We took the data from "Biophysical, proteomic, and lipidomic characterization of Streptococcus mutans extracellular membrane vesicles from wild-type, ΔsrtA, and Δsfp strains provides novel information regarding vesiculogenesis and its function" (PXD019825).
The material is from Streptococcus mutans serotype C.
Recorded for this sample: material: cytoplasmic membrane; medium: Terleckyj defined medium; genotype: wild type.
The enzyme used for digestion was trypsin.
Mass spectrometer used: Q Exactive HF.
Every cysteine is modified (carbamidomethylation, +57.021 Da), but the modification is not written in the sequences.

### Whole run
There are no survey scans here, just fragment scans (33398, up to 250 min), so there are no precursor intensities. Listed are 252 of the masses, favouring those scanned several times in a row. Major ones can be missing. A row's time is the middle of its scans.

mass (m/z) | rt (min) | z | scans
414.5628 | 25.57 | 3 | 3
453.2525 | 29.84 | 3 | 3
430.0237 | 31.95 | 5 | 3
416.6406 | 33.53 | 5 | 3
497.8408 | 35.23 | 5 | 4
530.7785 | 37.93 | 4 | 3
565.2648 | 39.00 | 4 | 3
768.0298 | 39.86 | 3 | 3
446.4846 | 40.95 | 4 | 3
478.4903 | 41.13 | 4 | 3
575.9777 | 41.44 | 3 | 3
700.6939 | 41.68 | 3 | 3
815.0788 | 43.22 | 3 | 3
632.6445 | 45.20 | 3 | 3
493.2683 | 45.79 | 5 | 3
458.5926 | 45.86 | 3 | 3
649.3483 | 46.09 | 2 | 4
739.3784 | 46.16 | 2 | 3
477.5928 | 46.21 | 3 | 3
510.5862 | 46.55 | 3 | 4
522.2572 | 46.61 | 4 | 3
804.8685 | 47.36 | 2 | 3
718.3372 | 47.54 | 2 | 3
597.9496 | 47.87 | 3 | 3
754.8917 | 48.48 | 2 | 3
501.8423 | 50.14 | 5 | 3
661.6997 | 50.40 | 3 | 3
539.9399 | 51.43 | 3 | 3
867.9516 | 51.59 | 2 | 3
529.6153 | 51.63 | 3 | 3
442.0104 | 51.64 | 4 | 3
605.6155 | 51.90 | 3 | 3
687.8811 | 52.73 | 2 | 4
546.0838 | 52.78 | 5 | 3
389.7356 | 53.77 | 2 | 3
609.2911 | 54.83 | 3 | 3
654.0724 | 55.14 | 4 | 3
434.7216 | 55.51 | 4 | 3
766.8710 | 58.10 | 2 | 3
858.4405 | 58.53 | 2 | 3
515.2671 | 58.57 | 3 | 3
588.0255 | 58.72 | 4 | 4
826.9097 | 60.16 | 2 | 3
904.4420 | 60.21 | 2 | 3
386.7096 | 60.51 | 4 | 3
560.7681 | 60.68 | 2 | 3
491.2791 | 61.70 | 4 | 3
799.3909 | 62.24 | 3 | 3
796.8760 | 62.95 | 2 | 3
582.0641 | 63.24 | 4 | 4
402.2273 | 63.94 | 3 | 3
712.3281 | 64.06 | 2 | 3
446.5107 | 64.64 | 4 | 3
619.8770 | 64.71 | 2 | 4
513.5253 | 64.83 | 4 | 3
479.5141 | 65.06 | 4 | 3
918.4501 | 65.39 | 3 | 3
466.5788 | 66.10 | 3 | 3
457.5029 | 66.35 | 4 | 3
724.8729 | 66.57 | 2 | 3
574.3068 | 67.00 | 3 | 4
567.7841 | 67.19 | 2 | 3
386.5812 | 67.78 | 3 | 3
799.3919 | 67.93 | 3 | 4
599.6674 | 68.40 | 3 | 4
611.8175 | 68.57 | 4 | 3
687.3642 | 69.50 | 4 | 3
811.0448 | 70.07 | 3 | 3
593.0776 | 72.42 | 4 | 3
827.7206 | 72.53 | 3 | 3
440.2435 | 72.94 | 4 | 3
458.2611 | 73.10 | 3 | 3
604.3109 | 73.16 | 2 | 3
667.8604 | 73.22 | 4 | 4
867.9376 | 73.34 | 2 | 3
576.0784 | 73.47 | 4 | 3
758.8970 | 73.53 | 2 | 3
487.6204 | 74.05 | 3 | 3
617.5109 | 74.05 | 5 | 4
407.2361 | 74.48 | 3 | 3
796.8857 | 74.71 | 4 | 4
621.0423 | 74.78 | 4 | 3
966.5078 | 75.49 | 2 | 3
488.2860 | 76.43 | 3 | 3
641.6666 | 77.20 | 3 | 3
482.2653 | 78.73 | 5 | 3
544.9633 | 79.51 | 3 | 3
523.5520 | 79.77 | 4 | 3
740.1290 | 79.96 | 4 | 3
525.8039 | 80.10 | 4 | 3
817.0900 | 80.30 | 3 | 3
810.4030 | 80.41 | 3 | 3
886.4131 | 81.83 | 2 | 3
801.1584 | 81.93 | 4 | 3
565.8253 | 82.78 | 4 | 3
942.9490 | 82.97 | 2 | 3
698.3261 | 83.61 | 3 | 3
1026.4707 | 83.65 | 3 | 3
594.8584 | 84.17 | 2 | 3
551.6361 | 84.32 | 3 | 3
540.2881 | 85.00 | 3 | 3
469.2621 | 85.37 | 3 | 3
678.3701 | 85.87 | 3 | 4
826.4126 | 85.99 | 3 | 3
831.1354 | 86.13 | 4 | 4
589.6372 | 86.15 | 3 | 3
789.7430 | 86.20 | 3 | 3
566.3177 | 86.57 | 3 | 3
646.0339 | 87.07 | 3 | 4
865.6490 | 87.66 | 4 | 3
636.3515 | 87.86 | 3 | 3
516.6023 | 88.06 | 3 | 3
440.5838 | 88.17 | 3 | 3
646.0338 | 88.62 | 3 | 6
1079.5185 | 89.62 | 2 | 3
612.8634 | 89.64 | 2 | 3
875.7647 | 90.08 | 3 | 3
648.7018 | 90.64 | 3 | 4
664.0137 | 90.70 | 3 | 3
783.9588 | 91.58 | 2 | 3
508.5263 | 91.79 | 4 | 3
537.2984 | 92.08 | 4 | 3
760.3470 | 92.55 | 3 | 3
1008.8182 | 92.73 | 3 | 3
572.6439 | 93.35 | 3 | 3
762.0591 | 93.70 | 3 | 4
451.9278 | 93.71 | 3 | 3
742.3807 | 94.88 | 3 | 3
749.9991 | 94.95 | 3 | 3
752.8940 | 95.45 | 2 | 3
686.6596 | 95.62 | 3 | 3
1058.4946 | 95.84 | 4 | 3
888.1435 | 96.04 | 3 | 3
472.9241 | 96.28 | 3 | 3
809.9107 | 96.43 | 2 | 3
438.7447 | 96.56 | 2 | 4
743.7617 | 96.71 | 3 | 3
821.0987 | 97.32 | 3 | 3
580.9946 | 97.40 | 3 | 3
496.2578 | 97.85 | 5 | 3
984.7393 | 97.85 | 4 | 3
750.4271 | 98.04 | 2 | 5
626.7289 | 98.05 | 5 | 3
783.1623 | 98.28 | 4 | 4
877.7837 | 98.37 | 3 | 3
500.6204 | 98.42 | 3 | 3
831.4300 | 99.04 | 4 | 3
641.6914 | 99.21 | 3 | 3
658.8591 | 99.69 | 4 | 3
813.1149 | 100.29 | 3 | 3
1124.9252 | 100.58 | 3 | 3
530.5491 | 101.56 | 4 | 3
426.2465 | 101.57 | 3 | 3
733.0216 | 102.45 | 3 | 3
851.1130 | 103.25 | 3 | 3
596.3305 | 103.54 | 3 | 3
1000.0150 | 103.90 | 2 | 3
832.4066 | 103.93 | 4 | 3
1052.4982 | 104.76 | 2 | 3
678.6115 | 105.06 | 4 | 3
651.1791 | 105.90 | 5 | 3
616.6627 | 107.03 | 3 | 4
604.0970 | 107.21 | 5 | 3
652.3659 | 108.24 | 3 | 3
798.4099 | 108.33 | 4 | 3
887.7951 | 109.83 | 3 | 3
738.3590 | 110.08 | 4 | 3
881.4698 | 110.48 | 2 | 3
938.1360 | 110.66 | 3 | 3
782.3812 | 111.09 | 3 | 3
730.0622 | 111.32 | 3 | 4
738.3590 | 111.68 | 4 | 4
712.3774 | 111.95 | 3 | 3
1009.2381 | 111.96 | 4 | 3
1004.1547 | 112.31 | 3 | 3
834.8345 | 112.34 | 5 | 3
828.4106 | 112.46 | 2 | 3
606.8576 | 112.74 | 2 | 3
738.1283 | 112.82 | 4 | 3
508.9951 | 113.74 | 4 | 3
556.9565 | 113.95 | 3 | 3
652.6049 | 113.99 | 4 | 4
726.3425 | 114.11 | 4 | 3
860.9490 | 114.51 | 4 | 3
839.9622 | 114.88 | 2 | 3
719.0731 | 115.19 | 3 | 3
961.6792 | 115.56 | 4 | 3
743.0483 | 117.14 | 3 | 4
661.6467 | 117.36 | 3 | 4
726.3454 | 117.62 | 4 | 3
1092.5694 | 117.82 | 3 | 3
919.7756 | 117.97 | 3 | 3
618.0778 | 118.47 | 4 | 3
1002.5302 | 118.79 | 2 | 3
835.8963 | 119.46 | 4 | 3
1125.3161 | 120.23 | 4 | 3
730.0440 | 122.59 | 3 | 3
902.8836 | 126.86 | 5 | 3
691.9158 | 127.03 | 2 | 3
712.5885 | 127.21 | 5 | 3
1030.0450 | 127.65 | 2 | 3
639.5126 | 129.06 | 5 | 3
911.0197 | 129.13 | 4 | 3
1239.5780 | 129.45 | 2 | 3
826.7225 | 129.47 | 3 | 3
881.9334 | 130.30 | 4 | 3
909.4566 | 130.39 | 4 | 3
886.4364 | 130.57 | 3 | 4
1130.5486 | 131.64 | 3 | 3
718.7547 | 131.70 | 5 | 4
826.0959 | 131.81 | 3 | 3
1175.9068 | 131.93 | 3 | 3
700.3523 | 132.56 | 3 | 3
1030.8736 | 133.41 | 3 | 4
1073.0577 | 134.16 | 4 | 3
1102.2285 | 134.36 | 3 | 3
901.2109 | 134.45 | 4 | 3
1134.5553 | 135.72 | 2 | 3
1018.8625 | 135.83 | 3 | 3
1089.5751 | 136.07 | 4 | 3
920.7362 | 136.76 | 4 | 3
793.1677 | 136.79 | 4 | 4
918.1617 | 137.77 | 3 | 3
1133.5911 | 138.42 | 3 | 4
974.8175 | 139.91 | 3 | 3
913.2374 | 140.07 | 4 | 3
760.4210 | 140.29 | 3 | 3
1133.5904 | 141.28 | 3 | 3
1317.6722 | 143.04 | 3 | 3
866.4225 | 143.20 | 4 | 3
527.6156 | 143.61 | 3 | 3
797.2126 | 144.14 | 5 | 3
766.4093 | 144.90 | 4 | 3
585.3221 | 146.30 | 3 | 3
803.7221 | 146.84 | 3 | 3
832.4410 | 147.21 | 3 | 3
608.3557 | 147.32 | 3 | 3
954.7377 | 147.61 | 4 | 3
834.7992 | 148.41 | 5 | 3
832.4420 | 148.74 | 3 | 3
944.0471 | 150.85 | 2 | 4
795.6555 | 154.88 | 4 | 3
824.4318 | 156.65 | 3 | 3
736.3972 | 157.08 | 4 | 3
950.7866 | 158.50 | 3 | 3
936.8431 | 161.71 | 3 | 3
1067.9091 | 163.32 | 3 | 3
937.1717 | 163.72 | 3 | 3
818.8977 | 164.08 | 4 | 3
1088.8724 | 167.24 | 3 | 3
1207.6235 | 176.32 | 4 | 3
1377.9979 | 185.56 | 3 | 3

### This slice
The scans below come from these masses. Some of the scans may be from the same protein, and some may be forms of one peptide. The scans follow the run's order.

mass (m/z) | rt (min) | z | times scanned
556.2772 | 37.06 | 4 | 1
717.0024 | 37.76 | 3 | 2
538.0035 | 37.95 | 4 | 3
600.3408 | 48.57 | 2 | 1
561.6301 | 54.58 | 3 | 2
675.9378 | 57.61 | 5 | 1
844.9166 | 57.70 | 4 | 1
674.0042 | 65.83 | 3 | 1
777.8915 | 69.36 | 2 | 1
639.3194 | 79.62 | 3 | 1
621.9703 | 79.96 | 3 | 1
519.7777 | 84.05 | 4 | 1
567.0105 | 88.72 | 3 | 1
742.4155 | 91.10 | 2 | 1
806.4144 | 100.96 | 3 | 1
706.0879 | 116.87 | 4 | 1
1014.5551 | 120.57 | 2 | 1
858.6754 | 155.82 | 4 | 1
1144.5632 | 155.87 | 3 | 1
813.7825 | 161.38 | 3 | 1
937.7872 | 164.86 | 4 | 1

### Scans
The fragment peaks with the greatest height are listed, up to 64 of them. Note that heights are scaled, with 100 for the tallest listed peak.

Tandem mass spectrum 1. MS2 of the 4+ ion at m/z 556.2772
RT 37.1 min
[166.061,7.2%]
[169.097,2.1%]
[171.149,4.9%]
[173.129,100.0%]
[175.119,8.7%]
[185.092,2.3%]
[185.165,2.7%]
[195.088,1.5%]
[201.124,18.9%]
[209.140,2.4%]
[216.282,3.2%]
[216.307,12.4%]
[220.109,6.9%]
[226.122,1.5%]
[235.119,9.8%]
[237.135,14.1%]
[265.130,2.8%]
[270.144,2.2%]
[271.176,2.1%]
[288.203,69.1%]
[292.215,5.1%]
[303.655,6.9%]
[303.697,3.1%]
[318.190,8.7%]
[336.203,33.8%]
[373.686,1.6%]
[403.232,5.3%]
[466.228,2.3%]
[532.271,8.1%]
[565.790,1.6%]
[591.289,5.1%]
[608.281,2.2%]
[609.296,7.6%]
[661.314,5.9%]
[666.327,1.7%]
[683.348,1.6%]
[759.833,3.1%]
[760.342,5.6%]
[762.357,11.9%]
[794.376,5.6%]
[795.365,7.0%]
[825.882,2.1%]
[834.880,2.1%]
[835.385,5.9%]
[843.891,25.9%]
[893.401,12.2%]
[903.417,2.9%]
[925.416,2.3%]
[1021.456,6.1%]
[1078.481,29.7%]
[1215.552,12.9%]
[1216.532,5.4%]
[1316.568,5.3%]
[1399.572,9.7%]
Proposed peptide: SLVVHPATTTHGQMTEEDLR (very strong, 99%)
Protein: O-acetylhomoserine sulfhydrylase (cysD, Q8DTY7)
Assignments: {"175.119": "y1", "288.203": "y2", "403.232": "y3", "532.271": "y4", "661.314": "y5", "762.357": "y6", "893.401": "y7", "1021.456": "y8", "1078.481": "y9", "1215.552": "y10", "608.281": "y10^2+", "1316.568": "y11", "759.833": "y13^2+", "795.365": "y14^2+", "843.891": "y15^2+", "201.124": "b2", "271.176": "y2-17", "834.880": "y15-18^2+", "835.385": "y15-17^2+", "903.417": "y16-18^2+", "173.129": "a2", "169.097": "int(PA)", "195.088": "int(HG)", "209.140": "int(VH-28)", "235.119": "int(HP)", "237.135": "int(VH)", "270.144": "int(PAT)", "336.203": "int(VVH)", "609.296": "int(PATTTH)"}

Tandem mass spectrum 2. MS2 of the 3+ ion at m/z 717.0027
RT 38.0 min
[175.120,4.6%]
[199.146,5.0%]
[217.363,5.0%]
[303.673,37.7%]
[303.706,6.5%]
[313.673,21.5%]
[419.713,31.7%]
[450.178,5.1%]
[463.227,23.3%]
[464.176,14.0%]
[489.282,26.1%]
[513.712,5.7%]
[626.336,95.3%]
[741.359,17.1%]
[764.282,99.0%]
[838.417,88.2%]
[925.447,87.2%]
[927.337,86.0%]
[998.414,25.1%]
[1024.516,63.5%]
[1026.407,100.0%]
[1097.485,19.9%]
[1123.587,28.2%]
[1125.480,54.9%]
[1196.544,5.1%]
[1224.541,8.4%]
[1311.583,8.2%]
Proposed peptide: RGMCGSDYVVVSPDHGGVTR (very strong, 99%)
Protein: Ribose-phosphate pyrophosphokinase 1 (prs1, Q8DWM2)
Assignments: {"175.120": "y1", "489.282": "y5", "626.336": "y6", "313.673": "y6^2+", "741.359": "y7", "838.417": "y8", "419.713": "y8^2+", "925.447": "y9", "463.227": "y9^2+", "1024.516": "y10", "1123.587": "y11", "764.282": "b7", "927.337": "b8", "464.176": "b8^2+", "1026.407": "b9", "513.712": "b9^2+", "1125.480": "b10", "1224.541": "b11", "1311.583": "b12", "998.414": "a9", "1097.485": "a10", "199.146": "int(VV)"}

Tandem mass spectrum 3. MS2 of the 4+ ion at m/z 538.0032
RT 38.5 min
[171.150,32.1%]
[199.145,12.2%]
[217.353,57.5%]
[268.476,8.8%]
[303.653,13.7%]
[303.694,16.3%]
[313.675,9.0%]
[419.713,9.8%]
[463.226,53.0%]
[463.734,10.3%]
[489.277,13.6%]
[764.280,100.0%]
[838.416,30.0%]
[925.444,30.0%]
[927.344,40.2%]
Same neutral mass as scan 2, at another charge and at about the same time. Shared peaks include scan 2's b7, b8, y5, y6^2+, y8, y8^2+, y9 and y9^2+.
Proposed peptide: RGMCGSDYVVVSPDHGGVTR (strong, 90%)
Protein: Ribose-phosphate pyrophosphokinase 1 (prs1, Q8DWM2)
Assignments: {"489.277": "y5", "313.675": "y6^2+", "838.416": "y8", "419.713": "y8^2+", "925.444": "y9", "463.226": "y9^2+", "764.280": "b7", "927.344": "b8", "171.150": "int(VV-28)", "199.145": "int(VV)"}

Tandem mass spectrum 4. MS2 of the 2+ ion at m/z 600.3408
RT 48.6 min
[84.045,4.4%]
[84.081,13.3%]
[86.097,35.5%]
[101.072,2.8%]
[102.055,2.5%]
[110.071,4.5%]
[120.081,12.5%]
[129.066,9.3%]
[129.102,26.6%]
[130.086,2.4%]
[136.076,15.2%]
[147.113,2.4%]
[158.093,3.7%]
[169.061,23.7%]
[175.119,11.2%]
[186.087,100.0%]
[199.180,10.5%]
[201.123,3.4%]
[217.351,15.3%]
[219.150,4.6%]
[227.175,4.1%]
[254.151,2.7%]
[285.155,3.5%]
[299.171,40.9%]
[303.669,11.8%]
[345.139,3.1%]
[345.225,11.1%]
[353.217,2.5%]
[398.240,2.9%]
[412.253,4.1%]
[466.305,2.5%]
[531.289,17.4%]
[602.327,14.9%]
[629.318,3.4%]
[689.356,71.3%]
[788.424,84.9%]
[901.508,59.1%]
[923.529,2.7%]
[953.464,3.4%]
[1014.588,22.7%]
Proposed peptide: GQIIVSAGEIGR (very strong, 99%)
Protein: Cys-tRNA(Pro)/Cys-tRNA(Cys) deacylase (IGS65_004535, A0AAX1K4T4)
Assignments: {"175.119": "y1", "345.225": "y3", "531.289": "y5", "602.327": "y6", "689.356": "y7", "788.424": "y8", "901.508": "y9", "1014.588": "y10", "186.087": "b2", "299.171": "b3", "412.253": "b4", "169.061": "b2-17", "158.093": "a2", "129.066": "int(AG)", "199.180": "int(II-28)", "227.175": "int(II)", "345.139": "int(SAGE)", "84.045": "imm(E-18)", "86.097": "imm(L/I)", "101.072": "imm(Q)", "102.055": "imm(E)"}

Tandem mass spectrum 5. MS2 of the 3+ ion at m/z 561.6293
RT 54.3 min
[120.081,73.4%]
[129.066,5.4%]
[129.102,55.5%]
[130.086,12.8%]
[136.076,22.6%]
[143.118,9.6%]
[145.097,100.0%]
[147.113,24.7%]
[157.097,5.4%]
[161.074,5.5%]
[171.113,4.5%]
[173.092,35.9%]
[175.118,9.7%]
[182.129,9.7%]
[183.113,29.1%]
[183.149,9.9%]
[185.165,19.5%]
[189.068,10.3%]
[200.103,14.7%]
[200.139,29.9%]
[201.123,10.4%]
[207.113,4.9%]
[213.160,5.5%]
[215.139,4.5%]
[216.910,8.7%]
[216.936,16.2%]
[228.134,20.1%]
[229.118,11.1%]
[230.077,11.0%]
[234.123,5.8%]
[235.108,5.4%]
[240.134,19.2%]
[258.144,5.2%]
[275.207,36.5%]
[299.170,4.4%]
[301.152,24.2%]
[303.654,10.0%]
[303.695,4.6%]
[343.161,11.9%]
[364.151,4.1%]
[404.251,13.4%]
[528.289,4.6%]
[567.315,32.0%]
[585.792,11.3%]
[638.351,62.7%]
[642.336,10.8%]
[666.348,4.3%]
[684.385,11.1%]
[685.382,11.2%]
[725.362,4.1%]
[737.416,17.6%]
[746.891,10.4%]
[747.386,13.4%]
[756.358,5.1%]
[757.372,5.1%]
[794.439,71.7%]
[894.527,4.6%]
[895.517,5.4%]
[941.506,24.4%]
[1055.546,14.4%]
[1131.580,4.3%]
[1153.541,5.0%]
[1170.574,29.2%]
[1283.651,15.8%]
Proposed peptide: TAQVLDNFGVAYEKK (very strong, 99%)
Protein: N5-carboxyaminoimidazole ribonucleotide mutase (purE, A0AAX1K792)
Assignments: {"147.113": "y1", "275.207": "y2", "404.251": "y3", "567.315": "y4", "638.351": "y5", "737.416": "y6", "794.439": "y7", "941.506": "y8", "1055.546": "y9", "1170.574": "y10", "585.792": "y10^2+", "1283.651": "y11", "642.336": "y11^2+", "173.092": "b2", "301.152": "b3", "129.102": "y1-18", "130.086": "y1-17", "1153.541": "y10-17", "746.891": "y13-18^2+", "747.386": "y13-17^2+", "145.097": "a2", "143.118": "int(VA-28)", "157.097": "int(GV)", "171.113": "int(VA)", "185.165": "int(VL-28)", "200.103": "int(AQ)", "200.139": "int(QV-28)", "201.123": "int(LD-28)", "207.113": "int(AY-28)", "213.160": "int(VL)", "228.134": "int(QV)", "229.118": "int(LD)", "230.077": "int(DN)", "235.108": "int(AY)", "240.134": "int(EK-18)", "258.144": "int(EK)", "299.170": "int(AQV)", "343.161": "int(LDN)", "364.151": "int(AYE)", "120.081": "imm(F)", "136.076": "imm(Y)"}

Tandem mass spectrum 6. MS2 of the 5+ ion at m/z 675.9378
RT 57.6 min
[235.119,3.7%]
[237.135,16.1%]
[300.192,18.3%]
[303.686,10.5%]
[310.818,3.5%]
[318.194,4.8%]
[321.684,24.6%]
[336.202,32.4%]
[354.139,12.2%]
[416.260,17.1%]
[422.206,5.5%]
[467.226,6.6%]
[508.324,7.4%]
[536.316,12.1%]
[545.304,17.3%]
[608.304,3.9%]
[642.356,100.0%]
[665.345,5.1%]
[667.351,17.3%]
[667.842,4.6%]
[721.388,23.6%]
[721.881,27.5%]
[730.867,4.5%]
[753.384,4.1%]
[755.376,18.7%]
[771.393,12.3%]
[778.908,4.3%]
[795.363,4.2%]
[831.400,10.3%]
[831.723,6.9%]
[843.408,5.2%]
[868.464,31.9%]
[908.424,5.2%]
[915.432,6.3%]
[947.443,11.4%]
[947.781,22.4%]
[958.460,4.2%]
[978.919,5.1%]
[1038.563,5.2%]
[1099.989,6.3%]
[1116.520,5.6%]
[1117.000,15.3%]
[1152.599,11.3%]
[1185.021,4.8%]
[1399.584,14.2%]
Proposed peptide: SLVVHPATTTHGQMTEEDLRACGIEPEQIR (strong, 90%)
Protein: O-acetylhomoserine sulfhydrylase (cysD, Q8DTY7)
Assignments: {"416.260": "y3", "545.304": "y4", "642.356": "y5", "321.684": "y5^2+", "771.393": "y6", "721.388": "y12^2+", "778.908": "y13^2+", "843.408": "y14^2+", "958.460": "y16^2+", "1116.520": "y19^2+", "947.443": "y25^3+", "300.192": "b3", "536.316": "b5", "665.345": "b13^2+", "730.867": "b14^2+", "831.400": "b23^3+", "753.384": "y6-18", "508.324": "a5", "235.119": "int(HP)", "237.135": "int(VH)", "336.202": "int(VVH)", "947.781": "y25^3+ iso1"}

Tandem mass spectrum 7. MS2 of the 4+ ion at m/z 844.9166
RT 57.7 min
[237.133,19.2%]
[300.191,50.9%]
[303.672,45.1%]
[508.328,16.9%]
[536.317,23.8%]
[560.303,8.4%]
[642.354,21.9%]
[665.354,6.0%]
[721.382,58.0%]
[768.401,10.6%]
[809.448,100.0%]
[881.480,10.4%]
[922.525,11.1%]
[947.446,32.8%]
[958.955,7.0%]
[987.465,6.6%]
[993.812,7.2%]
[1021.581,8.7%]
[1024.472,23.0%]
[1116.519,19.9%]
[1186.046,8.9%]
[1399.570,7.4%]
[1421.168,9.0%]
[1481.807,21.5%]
Proposed peptide: SLVVHPATTTHGQMTEEDLRACGIEPEQIR at M+1 (strong, 90%)
Protein: O-acetylhomoserine sulfhydrylase (cysD, Q8DTY7)
Assignments: {"642.354": "y5", "721.382": "y12^2+", "1116.519": "y19^2+", "947.446": "y25^3+", "300.191": "b3", "536.317": "b5", "665.354": "b13^2+", "987.465": "b27^3+", "237.133": "int(VH)"}

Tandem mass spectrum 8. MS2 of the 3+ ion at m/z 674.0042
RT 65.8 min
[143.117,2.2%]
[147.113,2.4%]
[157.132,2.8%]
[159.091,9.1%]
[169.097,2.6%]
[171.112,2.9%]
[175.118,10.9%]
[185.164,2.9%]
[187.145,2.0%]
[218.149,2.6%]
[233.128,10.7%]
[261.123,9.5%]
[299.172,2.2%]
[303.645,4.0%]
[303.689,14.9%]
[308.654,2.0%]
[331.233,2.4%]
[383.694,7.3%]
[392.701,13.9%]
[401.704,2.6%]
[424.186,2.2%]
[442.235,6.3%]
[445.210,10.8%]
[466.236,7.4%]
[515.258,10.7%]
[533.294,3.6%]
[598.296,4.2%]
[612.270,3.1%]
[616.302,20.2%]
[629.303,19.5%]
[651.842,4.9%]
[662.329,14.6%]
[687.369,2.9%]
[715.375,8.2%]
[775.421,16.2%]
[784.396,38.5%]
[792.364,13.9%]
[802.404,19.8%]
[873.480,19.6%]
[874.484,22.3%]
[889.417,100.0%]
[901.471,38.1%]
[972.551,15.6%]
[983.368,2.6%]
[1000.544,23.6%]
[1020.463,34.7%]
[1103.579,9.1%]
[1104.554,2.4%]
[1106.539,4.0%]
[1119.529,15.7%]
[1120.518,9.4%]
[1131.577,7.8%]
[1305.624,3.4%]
Proposed peptide: RASAETVSVVMPYYGYAR (very strong, 99%)
Protein: Ribose-phosphate pyrophosphokinase 1 (prs1, Q8DWM2)
Assignments: {"175.118": "y1", "466.236": "y4", "629.303": "y5", "792.364": "y6", "889.417": "y7", "445.210": "y7^2+", "1020.463": "y8", "1119.529": "y9", "1305.624": "y11", "515.258": "b5", "616.302": "b6", "308.654": "b6^2+", "715.375": "b7", "802.404": "b8", "401.704": "b8^2+", "901.471": "b9", "1000.544": "b10", "1131.577": "b11", "612.270": "y5-17", "598.296": "b6-18", "784.396": "b8-18", "392.701": "b8-18^2+", "442.235": "b9-18^2+", "873.480": "a9", "1103.579": "a11", "233.128": "int(PY-28)", "261.123": "int(PY)", "424.186": "int(PYY)"}

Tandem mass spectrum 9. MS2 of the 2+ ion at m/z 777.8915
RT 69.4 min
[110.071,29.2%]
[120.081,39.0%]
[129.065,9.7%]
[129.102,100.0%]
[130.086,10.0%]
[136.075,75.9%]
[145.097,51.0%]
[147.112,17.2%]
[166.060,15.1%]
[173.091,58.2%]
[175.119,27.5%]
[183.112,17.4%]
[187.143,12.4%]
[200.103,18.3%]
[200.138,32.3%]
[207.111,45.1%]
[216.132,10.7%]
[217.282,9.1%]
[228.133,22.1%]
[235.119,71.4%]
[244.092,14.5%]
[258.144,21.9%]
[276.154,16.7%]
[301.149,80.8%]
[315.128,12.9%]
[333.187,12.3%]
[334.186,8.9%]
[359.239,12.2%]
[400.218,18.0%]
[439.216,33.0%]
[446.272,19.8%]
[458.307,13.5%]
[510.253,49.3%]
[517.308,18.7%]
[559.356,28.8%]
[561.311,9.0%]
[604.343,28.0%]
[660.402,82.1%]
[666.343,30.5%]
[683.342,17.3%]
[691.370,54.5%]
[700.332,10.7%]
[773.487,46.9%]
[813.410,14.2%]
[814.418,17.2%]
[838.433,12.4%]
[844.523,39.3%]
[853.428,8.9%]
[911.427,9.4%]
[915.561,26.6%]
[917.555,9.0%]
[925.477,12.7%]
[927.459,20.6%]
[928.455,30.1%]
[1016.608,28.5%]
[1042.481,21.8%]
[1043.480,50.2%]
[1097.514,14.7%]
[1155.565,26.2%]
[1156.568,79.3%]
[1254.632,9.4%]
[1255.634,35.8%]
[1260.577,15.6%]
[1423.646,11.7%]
Against scan 5, this peptide measures about 128.10 Da lighter. Recurring here: that scan's b2, b3 and y1. Moved by the same mass: that scan's y3 to 276.154 (y2 here), y4 to 439.216 (y3 here), y5 to 510.253 (y4 here), y7 to 666.343 (y6 here), y8 to 813.410 (y7 here).
Proposed peptide: TAQVLDNFGVAYEK (very strong, 99%)
Protein: N5-carboxyaminoimidazole ribonucleotide mutase (purE, A0AAX1K792)
Assignments: {"147.112": "y1", "276.154": "y2", "439.216": "y3", "510.253": "y4", "666.343": "y6", "813.410": "y7", "927.459": "y8", "1042.481": "y9", "1155.565": "y10", "1254.632": "y11", "173.091": "b2", "301.149": "b3", "400.218": "b4", "129.102": "y1-18", "130.086": "y1-17", "258.144": "y2-18", "928.455": "b9-18", "145.097": "a2", "228.133": "int(GVA)", "120.081": "imm(F)", "136.075": "imm(Y)"}
Looks chimeric with: SKPHVNIGTIGHVDHGKTTLTAAITTVLAR [z=4] - y1 175.119, b2 216.132, y3 359.239, y4 458.307, y5 559.356, y6 660.402, y7 773.487, y8 844.523, y9 915.561, y10 1016.608

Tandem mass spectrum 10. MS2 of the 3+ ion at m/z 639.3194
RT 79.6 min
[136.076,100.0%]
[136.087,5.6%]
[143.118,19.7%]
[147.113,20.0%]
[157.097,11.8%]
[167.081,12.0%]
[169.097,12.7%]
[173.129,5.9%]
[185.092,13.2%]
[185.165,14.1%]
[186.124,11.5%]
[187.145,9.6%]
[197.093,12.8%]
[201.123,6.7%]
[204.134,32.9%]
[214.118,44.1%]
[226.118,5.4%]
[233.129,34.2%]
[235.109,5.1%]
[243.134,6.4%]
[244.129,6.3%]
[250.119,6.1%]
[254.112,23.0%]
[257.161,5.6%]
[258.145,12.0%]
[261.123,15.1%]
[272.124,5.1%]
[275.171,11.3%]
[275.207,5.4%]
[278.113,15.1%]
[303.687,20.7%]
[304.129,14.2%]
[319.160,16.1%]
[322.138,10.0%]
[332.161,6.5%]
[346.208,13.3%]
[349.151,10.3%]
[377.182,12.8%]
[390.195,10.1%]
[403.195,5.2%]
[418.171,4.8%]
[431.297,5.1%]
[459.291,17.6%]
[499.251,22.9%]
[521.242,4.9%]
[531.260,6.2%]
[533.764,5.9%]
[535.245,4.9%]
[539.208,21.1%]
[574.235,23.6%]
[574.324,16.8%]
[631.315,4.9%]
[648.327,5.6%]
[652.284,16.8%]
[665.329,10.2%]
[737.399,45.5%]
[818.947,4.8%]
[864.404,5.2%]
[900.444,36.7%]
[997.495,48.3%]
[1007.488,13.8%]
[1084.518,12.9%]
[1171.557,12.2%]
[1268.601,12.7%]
Proposed peptide: VNYASLPSSPYYDLAQK (very strong, 99%)
Protein: O-acetylhomoserine sulfhydrylase (cysD, Q8DTY7)
Assignments: {"147.113": "y1", "275.171": "y2", "346.208": "y3", "459.291": "y4", "574.324": "y5", "900.444": "y7", "997.495": "y8", "499.251": "y8^2+", "1084.518": "y9", "1171.557": "y10", "1268.601": "y11", "214.118": "b2", "377.182": "b3", "535.245": "b5", "648.327": "b6", "257.161": "y2-18", "258.145": "y2-17", "533.764": "y9-18^2+", "197.093": "b2-17", "631.315": "b6-17", "186.124": "a2", "157.097": "int(PS-28)", "167.081": "int(PS-18)", "173.129": "int(SL-28)", "185.092": "int(PS)", "201.123": "int(SL)", "233.129": "int(PY-28)", "235.109": "int(YA)", "250.119": "int(NY-28)", "254.112": "int(PSS-18)", "261.123": "int(PY)", "272.124": "int(PSS)", "278.113": "int(NY)", "304.129": "int(YAS-18)", "322.138": "int(YAS)", "349.151": "int(NYA)", "136.076": "imm(Y)"}

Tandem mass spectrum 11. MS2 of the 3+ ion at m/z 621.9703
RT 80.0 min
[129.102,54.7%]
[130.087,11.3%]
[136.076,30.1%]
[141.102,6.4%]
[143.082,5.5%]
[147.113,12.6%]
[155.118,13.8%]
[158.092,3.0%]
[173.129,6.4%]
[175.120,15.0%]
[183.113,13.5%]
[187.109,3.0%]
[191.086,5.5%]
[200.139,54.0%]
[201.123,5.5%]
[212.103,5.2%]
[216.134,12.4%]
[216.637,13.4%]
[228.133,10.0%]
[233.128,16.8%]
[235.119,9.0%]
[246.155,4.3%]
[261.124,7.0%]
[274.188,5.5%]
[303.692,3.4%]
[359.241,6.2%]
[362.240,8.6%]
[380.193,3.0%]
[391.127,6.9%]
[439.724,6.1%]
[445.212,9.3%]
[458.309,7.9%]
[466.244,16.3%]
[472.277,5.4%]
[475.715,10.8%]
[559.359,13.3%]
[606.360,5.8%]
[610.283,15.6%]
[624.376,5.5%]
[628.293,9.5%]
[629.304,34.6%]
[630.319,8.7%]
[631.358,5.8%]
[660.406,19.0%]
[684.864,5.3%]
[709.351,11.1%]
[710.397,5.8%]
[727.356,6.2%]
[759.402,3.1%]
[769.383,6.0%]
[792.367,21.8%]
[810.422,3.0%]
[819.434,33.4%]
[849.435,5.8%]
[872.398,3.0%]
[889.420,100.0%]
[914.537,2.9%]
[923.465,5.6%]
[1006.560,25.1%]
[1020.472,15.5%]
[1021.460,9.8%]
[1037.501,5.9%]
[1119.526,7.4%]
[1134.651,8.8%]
Against scan 8, this peptide measures about 156.10 Da lighter. The peaks in common include that scan's y1, y4, y5, y6, y7, y7^2+, y8 and y9.
Proposed peptide: ASAETVSVVMPYYGYAR (very strong, 99%)
Protein: Ribose-phosphate pyrophosphokinase 1 (prs1, Q8DWM2)
Assignments: {"175.120": "y1", "246.155": "y2", "466.244": "y4", "629.304": "y5", "792.367": "y6", "889.420": "y7", "445.212": "y7^2+", "1020.472": "y8", "1119.526": "y9", "158.092": "y1-17", "872.398": "y7-17", "212.103": "b3-18", "628.293": "b7-18", "727.356": "b8-18", "136.076": "imm(Y)"}
Looks chimeric with: NISMGDLKGTLEMISKK [z=3] - y1 147.113, b2 228.133, y3 362.240, y5 606.360, y9 1006.560, y10 1134.651

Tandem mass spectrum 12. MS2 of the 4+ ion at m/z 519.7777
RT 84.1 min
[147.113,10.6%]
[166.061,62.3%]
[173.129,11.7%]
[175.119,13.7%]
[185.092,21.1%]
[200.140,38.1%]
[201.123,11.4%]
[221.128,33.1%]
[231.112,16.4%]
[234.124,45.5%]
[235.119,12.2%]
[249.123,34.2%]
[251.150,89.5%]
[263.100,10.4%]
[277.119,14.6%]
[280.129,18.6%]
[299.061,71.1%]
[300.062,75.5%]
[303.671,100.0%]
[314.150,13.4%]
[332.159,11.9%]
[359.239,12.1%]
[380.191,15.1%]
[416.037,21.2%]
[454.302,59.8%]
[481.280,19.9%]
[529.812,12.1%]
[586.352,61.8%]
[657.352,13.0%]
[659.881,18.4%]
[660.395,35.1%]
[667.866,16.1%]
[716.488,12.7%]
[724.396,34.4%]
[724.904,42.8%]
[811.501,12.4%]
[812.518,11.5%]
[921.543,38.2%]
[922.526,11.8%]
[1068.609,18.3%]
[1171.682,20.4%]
Proposed peptide: IHEKRPLSPLFEFTTFN (very strong, 99%)
Protein: Ribose-phosphate pyrophosphokinase 1 (prs1, Q8DWM2)
Assignments: {"280.129": "y2", "251.150": "b2", "380.191": "b3", "481.280": "b8^2+", "529.812": "b9^2+", "1171.682": "b10", "586.352": "b10^2+", "659.881": "b11^2+", "724.396": "b12^2+", "263.100": "y2-17"}

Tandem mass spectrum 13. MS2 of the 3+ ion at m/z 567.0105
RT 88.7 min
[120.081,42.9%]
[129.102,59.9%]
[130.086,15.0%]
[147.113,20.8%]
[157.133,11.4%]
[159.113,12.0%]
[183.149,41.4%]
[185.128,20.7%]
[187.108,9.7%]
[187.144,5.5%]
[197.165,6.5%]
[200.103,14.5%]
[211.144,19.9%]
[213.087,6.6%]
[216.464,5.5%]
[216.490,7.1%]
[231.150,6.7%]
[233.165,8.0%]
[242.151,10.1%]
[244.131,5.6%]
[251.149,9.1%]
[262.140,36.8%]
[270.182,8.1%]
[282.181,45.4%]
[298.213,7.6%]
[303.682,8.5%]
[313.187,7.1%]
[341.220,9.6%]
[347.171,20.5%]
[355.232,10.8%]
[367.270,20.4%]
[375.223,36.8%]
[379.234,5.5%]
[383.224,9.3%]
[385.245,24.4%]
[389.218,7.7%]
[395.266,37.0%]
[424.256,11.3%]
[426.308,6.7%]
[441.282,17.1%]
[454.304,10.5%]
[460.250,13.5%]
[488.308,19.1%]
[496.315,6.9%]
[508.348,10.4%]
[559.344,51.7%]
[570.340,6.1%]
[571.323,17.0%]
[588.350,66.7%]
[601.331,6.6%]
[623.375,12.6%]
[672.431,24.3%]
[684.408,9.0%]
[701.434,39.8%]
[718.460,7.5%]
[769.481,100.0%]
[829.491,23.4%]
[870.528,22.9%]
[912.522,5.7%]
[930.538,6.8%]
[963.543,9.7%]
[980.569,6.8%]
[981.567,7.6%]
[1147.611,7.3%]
Proposed peptide: KLAQFLQTPIAIIDK (very strong, 99%)
Protein: Ribose-phosphate pyrophosphokinase 1 (prs1, Q8DWM2)
Assignments: {"147.113": "y1", "262.140": "y2", "375.223": "y3", "488.308": "y4", "559.344": "y5", "672.431": "y6", "769.481": "y7", "385.245": "y7^2+", "870.528": "y8", "441.282": "b4", "588.350": "b5", "701.434": "b6", "829.491": "b7", "930.538": "b8", "129.102": "y1-18", "130.086": "y1-17", "244.131": "y2-18", "980.569": "y9-18", "981.567": "y9-17", "424.256": "b4-17", "570.340": "b5-18", "571.323": "b5-17", "684.408": "b6-17", "912.522": "b8-18", "157.133": "int(LA-28)", "183.149": "int(PI-28)", "185.128": "int(LA)", "200.103": "int(AQ)", "211.144": "int(PI)", "242.151": "int(LQ)", "282.181": "int(PIA)", "298.213": "int(IAI)", "313.187": "int(LAQ)", "347.171": "int(AQF)", "389.218": "int(QFL)", "395.266": "int(PIAI)", "508.348": "int(PIAII)", "623.375": "int(PIAIID)", "120.081": "imm(F)"}

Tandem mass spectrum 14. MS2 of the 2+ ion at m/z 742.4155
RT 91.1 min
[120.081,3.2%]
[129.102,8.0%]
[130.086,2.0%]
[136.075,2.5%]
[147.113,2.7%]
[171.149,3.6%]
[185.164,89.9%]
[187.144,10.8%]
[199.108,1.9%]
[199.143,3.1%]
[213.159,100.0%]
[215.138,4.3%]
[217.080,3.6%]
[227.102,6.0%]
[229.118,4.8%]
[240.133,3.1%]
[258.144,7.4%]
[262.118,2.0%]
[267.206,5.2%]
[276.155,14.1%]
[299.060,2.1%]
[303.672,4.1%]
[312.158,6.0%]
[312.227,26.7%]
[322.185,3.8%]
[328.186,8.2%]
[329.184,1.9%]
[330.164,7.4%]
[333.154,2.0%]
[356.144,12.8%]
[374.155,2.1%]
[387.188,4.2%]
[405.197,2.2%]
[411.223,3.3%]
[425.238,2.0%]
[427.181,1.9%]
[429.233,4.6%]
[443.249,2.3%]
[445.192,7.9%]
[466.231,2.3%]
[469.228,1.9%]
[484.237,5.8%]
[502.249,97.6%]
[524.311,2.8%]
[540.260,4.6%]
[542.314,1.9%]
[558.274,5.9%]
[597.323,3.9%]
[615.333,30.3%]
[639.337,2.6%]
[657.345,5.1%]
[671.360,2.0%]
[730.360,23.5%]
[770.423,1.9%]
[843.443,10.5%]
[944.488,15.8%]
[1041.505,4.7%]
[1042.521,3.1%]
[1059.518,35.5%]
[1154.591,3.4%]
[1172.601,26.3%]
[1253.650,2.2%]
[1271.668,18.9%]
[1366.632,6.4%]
Proposed peptide: LVVLDTIDLPEEK (very strong, 99%)
Protein: Ribose-phosphate pyrophosphokinase 1 (prs1, Q8DWM2)
Assignments: {"147.113": "y1", "276.155": "y2", "405.197": "y3", "502.249": "y4", "615.333": "y5", "730.360": "y6", "843.443": "y7", "944.488": "y8", "1059.518": "y9", "1172.601": "y10", "1271.668": "y11", "213.159": "b2", "312.227": "b3", "129.102": "y1-18", "130.086": "y1-17", "258.144": "y2-18", "387.188": "y3-18", "484.237": "y4-18", "597.323": "y5-18", "1041.505": "y9-18", "1154.591": "y10-18", "1253.650": "y11-18", "185.164": "a2", "171.149": "int(VV-28)", "187.144": "int(TI-28)", "199.108": "int(PE-28)", "199.143": "int(VV)", "215.138": "int(TI)", "217.080": "int(DT)", "227.102": "int(PE)", "229.118": "int(LD)", "328.186": "int(VLD)", "330.164": "int(LDT)", "356.144": "int(PEE)", "429.233": "int(VLDT)", "443.249": "int(LDTI)", "445.192": "int(DTID)", "469.228": "int(LPEE)"}

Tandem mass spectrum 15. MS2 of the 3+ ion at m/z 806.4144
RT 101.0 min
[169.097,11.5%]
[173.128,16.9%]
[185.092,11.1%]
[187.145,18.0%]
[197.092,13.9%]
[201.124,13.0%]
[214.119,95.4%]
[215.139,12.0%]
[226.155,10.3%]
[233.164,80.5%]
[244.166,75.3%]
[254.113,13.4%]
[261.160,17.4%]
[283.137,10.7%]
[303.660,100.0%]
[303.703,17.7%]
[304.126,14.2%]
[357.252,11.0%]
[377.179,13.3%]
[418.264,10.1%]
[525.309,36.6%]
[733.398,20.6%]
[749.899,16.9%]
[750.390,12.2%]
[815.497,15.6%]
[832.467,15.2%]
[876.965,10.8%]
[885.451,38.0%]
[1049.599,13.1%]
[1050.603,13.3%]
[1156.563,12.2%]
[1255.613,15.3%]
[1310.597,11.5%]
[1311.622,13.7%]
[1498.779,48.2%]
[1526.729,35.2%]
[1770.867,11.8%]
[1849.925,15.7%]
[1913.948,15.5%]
Compared with scan 10, the neutral mass is about 501.28 Da heavier. Recurring here: that scan's b2 and b3. Shifted by that mass, divided by the ion's charge: scan 10's y8 to 1498.779 (y12 here), y8^2+ to 749.899 (y12^2+ here).
Proposed peptide: VNYASLPSSPYYDLAQKYLPK (strong, 90%)
Protein: O-acetylhomoserine sulfhydrylase (cysD, Q8DTY7)
Assignments: {"244.166": "y2", "357.252": "y3", "1498.779": "y12", "749.899": "y12^2+", "885.451": "y15^2+", "214.119": "b2", "377.179": "b3", "226.155": "y2-18", "197.092": "b2-17"}

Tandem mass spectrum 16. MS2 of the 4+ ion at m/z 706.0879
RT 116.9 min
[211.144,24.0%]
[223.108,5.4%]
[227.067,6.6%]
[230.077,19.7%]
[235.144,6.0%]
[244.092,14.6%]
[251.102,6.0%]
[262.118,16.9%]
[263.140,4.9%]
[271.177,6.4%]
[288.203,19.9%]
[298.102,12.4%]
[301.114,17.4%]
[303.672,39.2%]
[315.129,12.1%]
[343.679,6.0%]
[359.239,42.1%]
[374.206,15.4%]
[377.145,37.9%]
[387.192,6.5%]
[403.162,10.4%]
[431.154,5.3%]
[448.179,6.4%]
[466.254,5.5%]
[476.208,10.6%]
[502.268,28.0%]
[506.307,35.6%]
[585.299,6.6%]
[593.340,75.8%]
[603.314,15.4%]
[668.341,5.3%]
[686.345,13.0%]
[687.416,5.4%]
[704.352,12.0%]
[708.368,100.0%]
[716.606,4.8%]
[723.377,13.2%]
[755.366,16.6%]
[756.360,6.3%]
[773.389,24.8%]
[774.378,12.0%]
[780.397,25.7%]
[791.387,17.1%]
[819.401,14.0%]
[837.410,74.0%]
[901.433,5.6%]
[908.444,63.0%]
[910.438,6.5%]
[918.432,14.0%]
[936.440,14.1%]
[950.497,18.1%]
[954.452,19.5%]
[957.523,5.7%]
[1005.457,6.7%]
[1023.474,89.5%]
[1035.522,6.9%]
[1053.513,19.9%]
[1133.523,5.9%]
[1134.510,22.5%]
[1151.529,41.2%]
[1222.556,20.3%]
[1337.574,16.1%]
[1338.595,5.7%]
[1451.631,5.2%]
Proposed peptide: AVPIYQTTSYVFNDAQDAEDSFALR (very strong, 99%)
Protein: O-acetylhomoserine sulfhydrylase (cysD, Q8DTY7)
Assignments: {"288.203": "y2", "359.239": "y3", "506.307": "y4", "593.340": "y5", "708.368": "y6", "837.410": "y7", "908.444": "y8", "1023.474": "y9", "1151.529": "y10", "1222.556": "y11", "1337.574": "y12", "1451.631": "y13", "271.177": "y2-17", "819.401": "y7-18", "1005.457": "y9-18", "1133.523": "y10-18", "1134.510": "y10-17", "211.144": "int(PI)", "223.108": "int(SY-28)", "230.077": "int(ND)", "235.144": "int(YV-28)", "244.092": "int(QD)", "251.102": "int(SY)", "262.118": "int(FN)", "263.140": "int(YV)", "301.114": "int(NDA)", "315.129": "int(DAQ)", "374.206": "int(PIY)", "377.145": "int(FND)", "448.179": "int(FNDA)", "502.268": "int(PIYQ)", "603.314": "int(PIYQT)"}

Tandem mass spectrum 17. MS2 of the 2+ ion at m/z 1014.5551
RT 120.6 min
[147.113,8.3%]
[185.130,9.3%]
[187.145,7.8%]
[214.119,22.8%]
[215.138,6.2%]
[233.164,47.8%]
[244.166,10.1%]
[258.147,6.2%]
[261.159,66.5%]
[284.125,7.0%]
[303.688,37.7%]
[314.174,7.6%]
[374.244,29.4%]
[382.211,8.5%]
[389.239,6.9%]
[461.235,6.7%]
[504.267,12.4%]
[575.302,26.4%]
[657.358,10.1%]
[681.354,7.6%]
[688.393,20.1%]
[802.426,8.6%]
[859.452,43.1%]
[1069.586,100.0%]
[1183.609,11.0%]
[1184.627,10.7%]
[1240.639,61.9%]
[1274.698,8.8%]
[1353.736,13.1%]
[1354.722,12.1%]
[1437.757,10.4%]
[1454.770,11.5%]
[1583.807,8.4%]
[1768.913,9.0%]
Proposed peptide: FIIAETLGNPLGNIADLEK (very strong, 99%)
Protein: O-acetylhomoserine sulfhydrylase (cysD, Q8DTY7)
Assignments: {"147.113": "y1", "389.239": "y3", "504.267": "y4", "575.302": "y5", "688.393": "y6", "802.426": "y7", "859.452": "y8", "1069.586": "y10", "1240.639": "y12", "1353.736": "y13", "1454.770": "y14", "1583.807": "y15", "261.159": "b2", "374.244": "b3", "258.147": "y2-18", "1437.757": "y14-17", "657.358": "b6-18", "233.164": "a2", "185.130": "int(IA)", "187.145": "int(TL-28)", "215.138": "int(TL)"}

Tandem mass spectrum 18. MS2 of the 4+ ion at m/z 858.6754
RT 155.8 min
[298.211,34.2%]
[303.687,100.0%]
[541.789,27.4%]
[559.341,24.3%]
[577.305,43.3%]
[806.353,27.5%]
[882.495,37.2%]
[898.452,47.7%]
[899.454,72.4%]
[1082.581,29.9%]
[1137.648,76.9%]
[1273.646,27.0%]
Proposed peptide: ILAIEDQDLAAALADFAEEQGKIAEESTNELN (weak, 60%) or another sequence or form (weak, 40%)
Protein: N5-carboxyaminoimidazole ribonucleotide mutase (purE, A0AAX1K792), if the peptide is right
Assignments: {"806.353": "y7", "298.211": "b3", "898.452": "b8", "1082.581": "b10"}

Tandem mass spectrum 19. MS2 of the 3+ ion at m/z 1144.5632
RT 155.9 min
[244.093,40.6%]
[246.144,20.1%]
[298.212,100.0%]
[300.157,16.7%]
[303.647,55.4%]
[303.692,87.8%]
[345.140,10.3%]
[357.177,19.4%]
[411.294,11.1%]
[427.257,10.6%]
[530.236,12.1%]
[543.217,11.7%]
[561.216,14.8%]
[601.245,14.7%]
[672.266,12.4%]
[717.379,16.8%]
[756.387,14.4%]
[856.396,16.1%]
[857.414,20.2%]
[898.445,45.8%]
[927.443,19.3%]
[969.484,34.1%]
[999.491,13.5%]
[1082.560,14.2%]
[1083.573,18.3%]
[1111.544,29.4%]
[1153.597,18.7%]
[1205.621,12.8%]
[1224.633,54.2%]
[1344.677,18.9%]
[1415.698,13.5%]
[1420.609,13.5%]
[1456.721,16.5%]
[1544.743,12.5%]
Proposed peptide: ILAIEDQDLAAALADFAEEQGKIAEESTNELN (weak, 60%) or another sequence or form (weak, 40%)
Protein: N5-carboxyaminoimidazole ribonucleotide mutase (purE, A0AAX1K792), if the peptide is right
Assignments: {"246.144": "y2", "298.212": "b3", "411.294": "b4", "898.445": "b8", "1082.560": "b10", "1153.597": "b11", "1224.633": "b12", "357.177": "y3-18", "345.140": "int(TNE)"}

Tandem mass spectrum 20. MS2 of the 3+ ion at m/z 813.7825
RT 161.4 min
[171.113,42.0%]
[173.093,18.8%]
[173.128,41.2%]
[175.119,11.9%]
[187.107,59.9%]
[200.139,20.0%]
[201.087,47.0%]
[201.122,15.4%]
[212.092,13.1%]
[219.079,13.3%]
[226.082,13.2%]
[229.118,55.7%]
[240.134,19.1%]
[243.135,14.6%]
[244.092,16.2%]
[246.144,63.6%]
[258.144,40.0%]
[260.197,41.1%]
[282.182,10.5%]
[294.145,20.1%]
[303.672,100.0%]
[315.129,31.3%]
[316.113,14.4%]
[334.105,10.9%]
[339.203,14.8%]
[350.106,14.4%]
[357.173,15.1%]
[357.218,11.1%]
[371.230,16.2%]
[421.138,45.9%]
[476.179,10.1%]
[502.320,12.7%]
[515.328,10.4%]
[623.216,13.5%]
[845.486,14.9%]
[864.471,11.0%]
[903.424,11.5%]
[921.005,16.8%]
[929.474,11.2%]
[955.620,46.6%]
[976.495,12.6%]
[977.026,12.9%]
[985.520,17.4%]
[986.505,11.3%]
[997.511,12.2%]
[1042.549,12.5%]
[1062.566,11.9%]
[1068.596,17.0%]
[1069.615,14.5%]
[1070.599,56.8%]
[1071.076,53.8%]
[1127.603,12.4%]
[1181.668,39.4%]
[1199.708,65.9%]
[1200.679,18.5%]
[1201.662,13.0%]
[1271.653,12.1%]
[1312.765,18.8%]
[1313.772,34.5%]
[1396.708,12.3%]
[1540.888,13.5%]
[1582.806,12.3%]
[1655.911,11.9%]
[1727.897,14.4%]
Proposed peptide: VSIGLENADDLIEDLRLALEKI (very strong, 99%)
Protein: O-acetylhomoserine sulfhydrylase (cysD, Q8DTY7)
Assignments: {"260.197": "y2", "502.320": "y4", "955.620": "y8", "1199.708": "y10", "1312.765": "y11", "1540.888": "y13", "1655.911": "y14", "921.005": "y16^2+", "985.520": "y17^2+", "1070.599": "y19^2+", "187.107": "b2", "357.218": "b4", "371.230": "y3-18", "1181.668": "y10-18", "977.026": "y17-17^2+", "282.182": "b3-18", "339.203": "b4-18", "240.134": "int(SIG-18)", "258.144": "int(SIG)", "315.129": "int(ENA)", "357.173": "int(LEN)"}

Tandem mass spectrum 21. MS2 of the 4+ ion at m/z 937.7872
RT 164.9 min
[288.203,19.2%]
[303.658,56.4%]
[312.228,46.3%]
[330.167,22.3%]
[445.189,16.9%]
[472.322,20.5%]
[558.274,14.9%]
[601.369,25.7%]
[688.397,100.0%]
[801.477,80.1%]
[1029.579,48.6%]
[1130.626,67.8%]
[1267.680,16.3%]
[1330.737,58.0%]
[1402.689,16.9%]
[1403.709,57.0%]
Proposed peptide: LVVLDTIDLPEEKLIDKIEQISITDLISEAIIR (strong, 90%)
Protein: Ribose-phosphate pyrophosphokinase 1 (prs1, Q8DWM2)
Assignments: {"288.203": "y2", "472.322": "y4", "601.369": "y5", "688.397": "y6", "801.477": "y7", "1029.579": "y9", "1130.626": "y10", "1330.737": "y12", "312.228": "b3", "330.167": "int(LDT)", "445.189": "int(DTID)"}

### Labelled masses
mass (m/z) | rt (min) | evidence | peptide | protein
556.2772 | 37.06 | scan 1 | SLVVHPATTTHGQMTEEDLR | cysD
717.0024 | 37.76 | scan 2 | RGMCGSDYVVVSPDHGGVTR | prs1
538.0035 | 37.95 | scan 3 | RGMCGSDYVVVSPDHGGVTR | prs1
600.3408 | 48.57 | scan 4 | GQIIVSAGEIGR | Cys-tRNA(Pro)/Cys-tRNA(Cys) deacylase (A0AAX1K4T4)
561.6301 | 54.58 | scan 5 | TAQVLDNFGVAYEKK | purE
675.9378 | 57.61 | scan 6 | SLVVHPATTTHGQMTEEDLRACGIEPEQIR | cysD
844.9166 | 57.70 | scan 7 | SLVVHPATTTHGQMTEEDLRACGIEPEQIR at M+1 | cysD
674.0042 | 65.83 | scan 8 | RASAETVSVVMPYYGYAR | prs1
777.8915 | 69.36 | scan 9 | TAQVLDNFGVAYEK | purE
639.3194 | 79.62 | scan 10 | VNYASLPSSPYYDLAQK | cysD
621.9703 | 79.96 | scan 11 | ASAETVSVVMPYYGYAR | prs1
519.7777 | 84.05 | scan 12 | IHEKRPLSPLFEFTTFN | prs1
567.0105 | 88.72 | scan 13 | KLAQFLQTPIAIIDK | prs1
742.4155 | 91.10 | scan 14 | LVVLDTIDLPEEK | prs1
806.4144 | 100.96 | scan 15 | VNYASLPSSPYYDLAQKYLPK | cysD
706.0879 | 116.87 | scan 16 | AVPIYQTTSYVFNDAQDAEDSFALR | cysD
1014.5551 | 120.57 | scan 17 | FIIAETLGNPLGNIADLEK | cysD
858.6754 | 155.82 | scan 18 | ILAIEDQDLAAALADFAEEQGKIAEESTNELN (uncertain) | purE, if the peptide is right
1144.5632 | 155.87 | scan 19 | ILAIEDQDLAAALADFAEEQGKIAEESTNELN (uncertain) | purE, if the peptide is right
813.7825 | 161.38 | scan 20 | VSIGLENADDLIEDLRLALEKI | cysD
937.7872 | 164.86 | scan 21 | LVVLDTIDLPEEKLIDKIEQISITDLISEAIIR | prs1

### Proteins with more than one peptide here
- Scans 1, 6, 7, 10, 15, 16, 17 and 20: 7 peptides of O-acetylhomoserine sulfhydrylase (cysD, Q8DTY7). These scans cover residues 37-61, 161-179, 328-348 and 386-437 of its 437 residues.
- Scans 2, 3, 8, 11, 12, 13, 14 and 21: 7 peptides of Ribose-phosphate pyrophosphokinase 1 (prs1, Q8DWM2). These scans cover residues 81-98, 160-179, 182-196 and 273-322 of its 322 residues.
- Scans 5 and 9: 2 peptides of N5-carboxyaminoimidazole ribonucleotide mutase (purE, A0AAX1K792). These scans cover residues 25-39 of its 166 residues. Scans 18 and 19 may belong here too.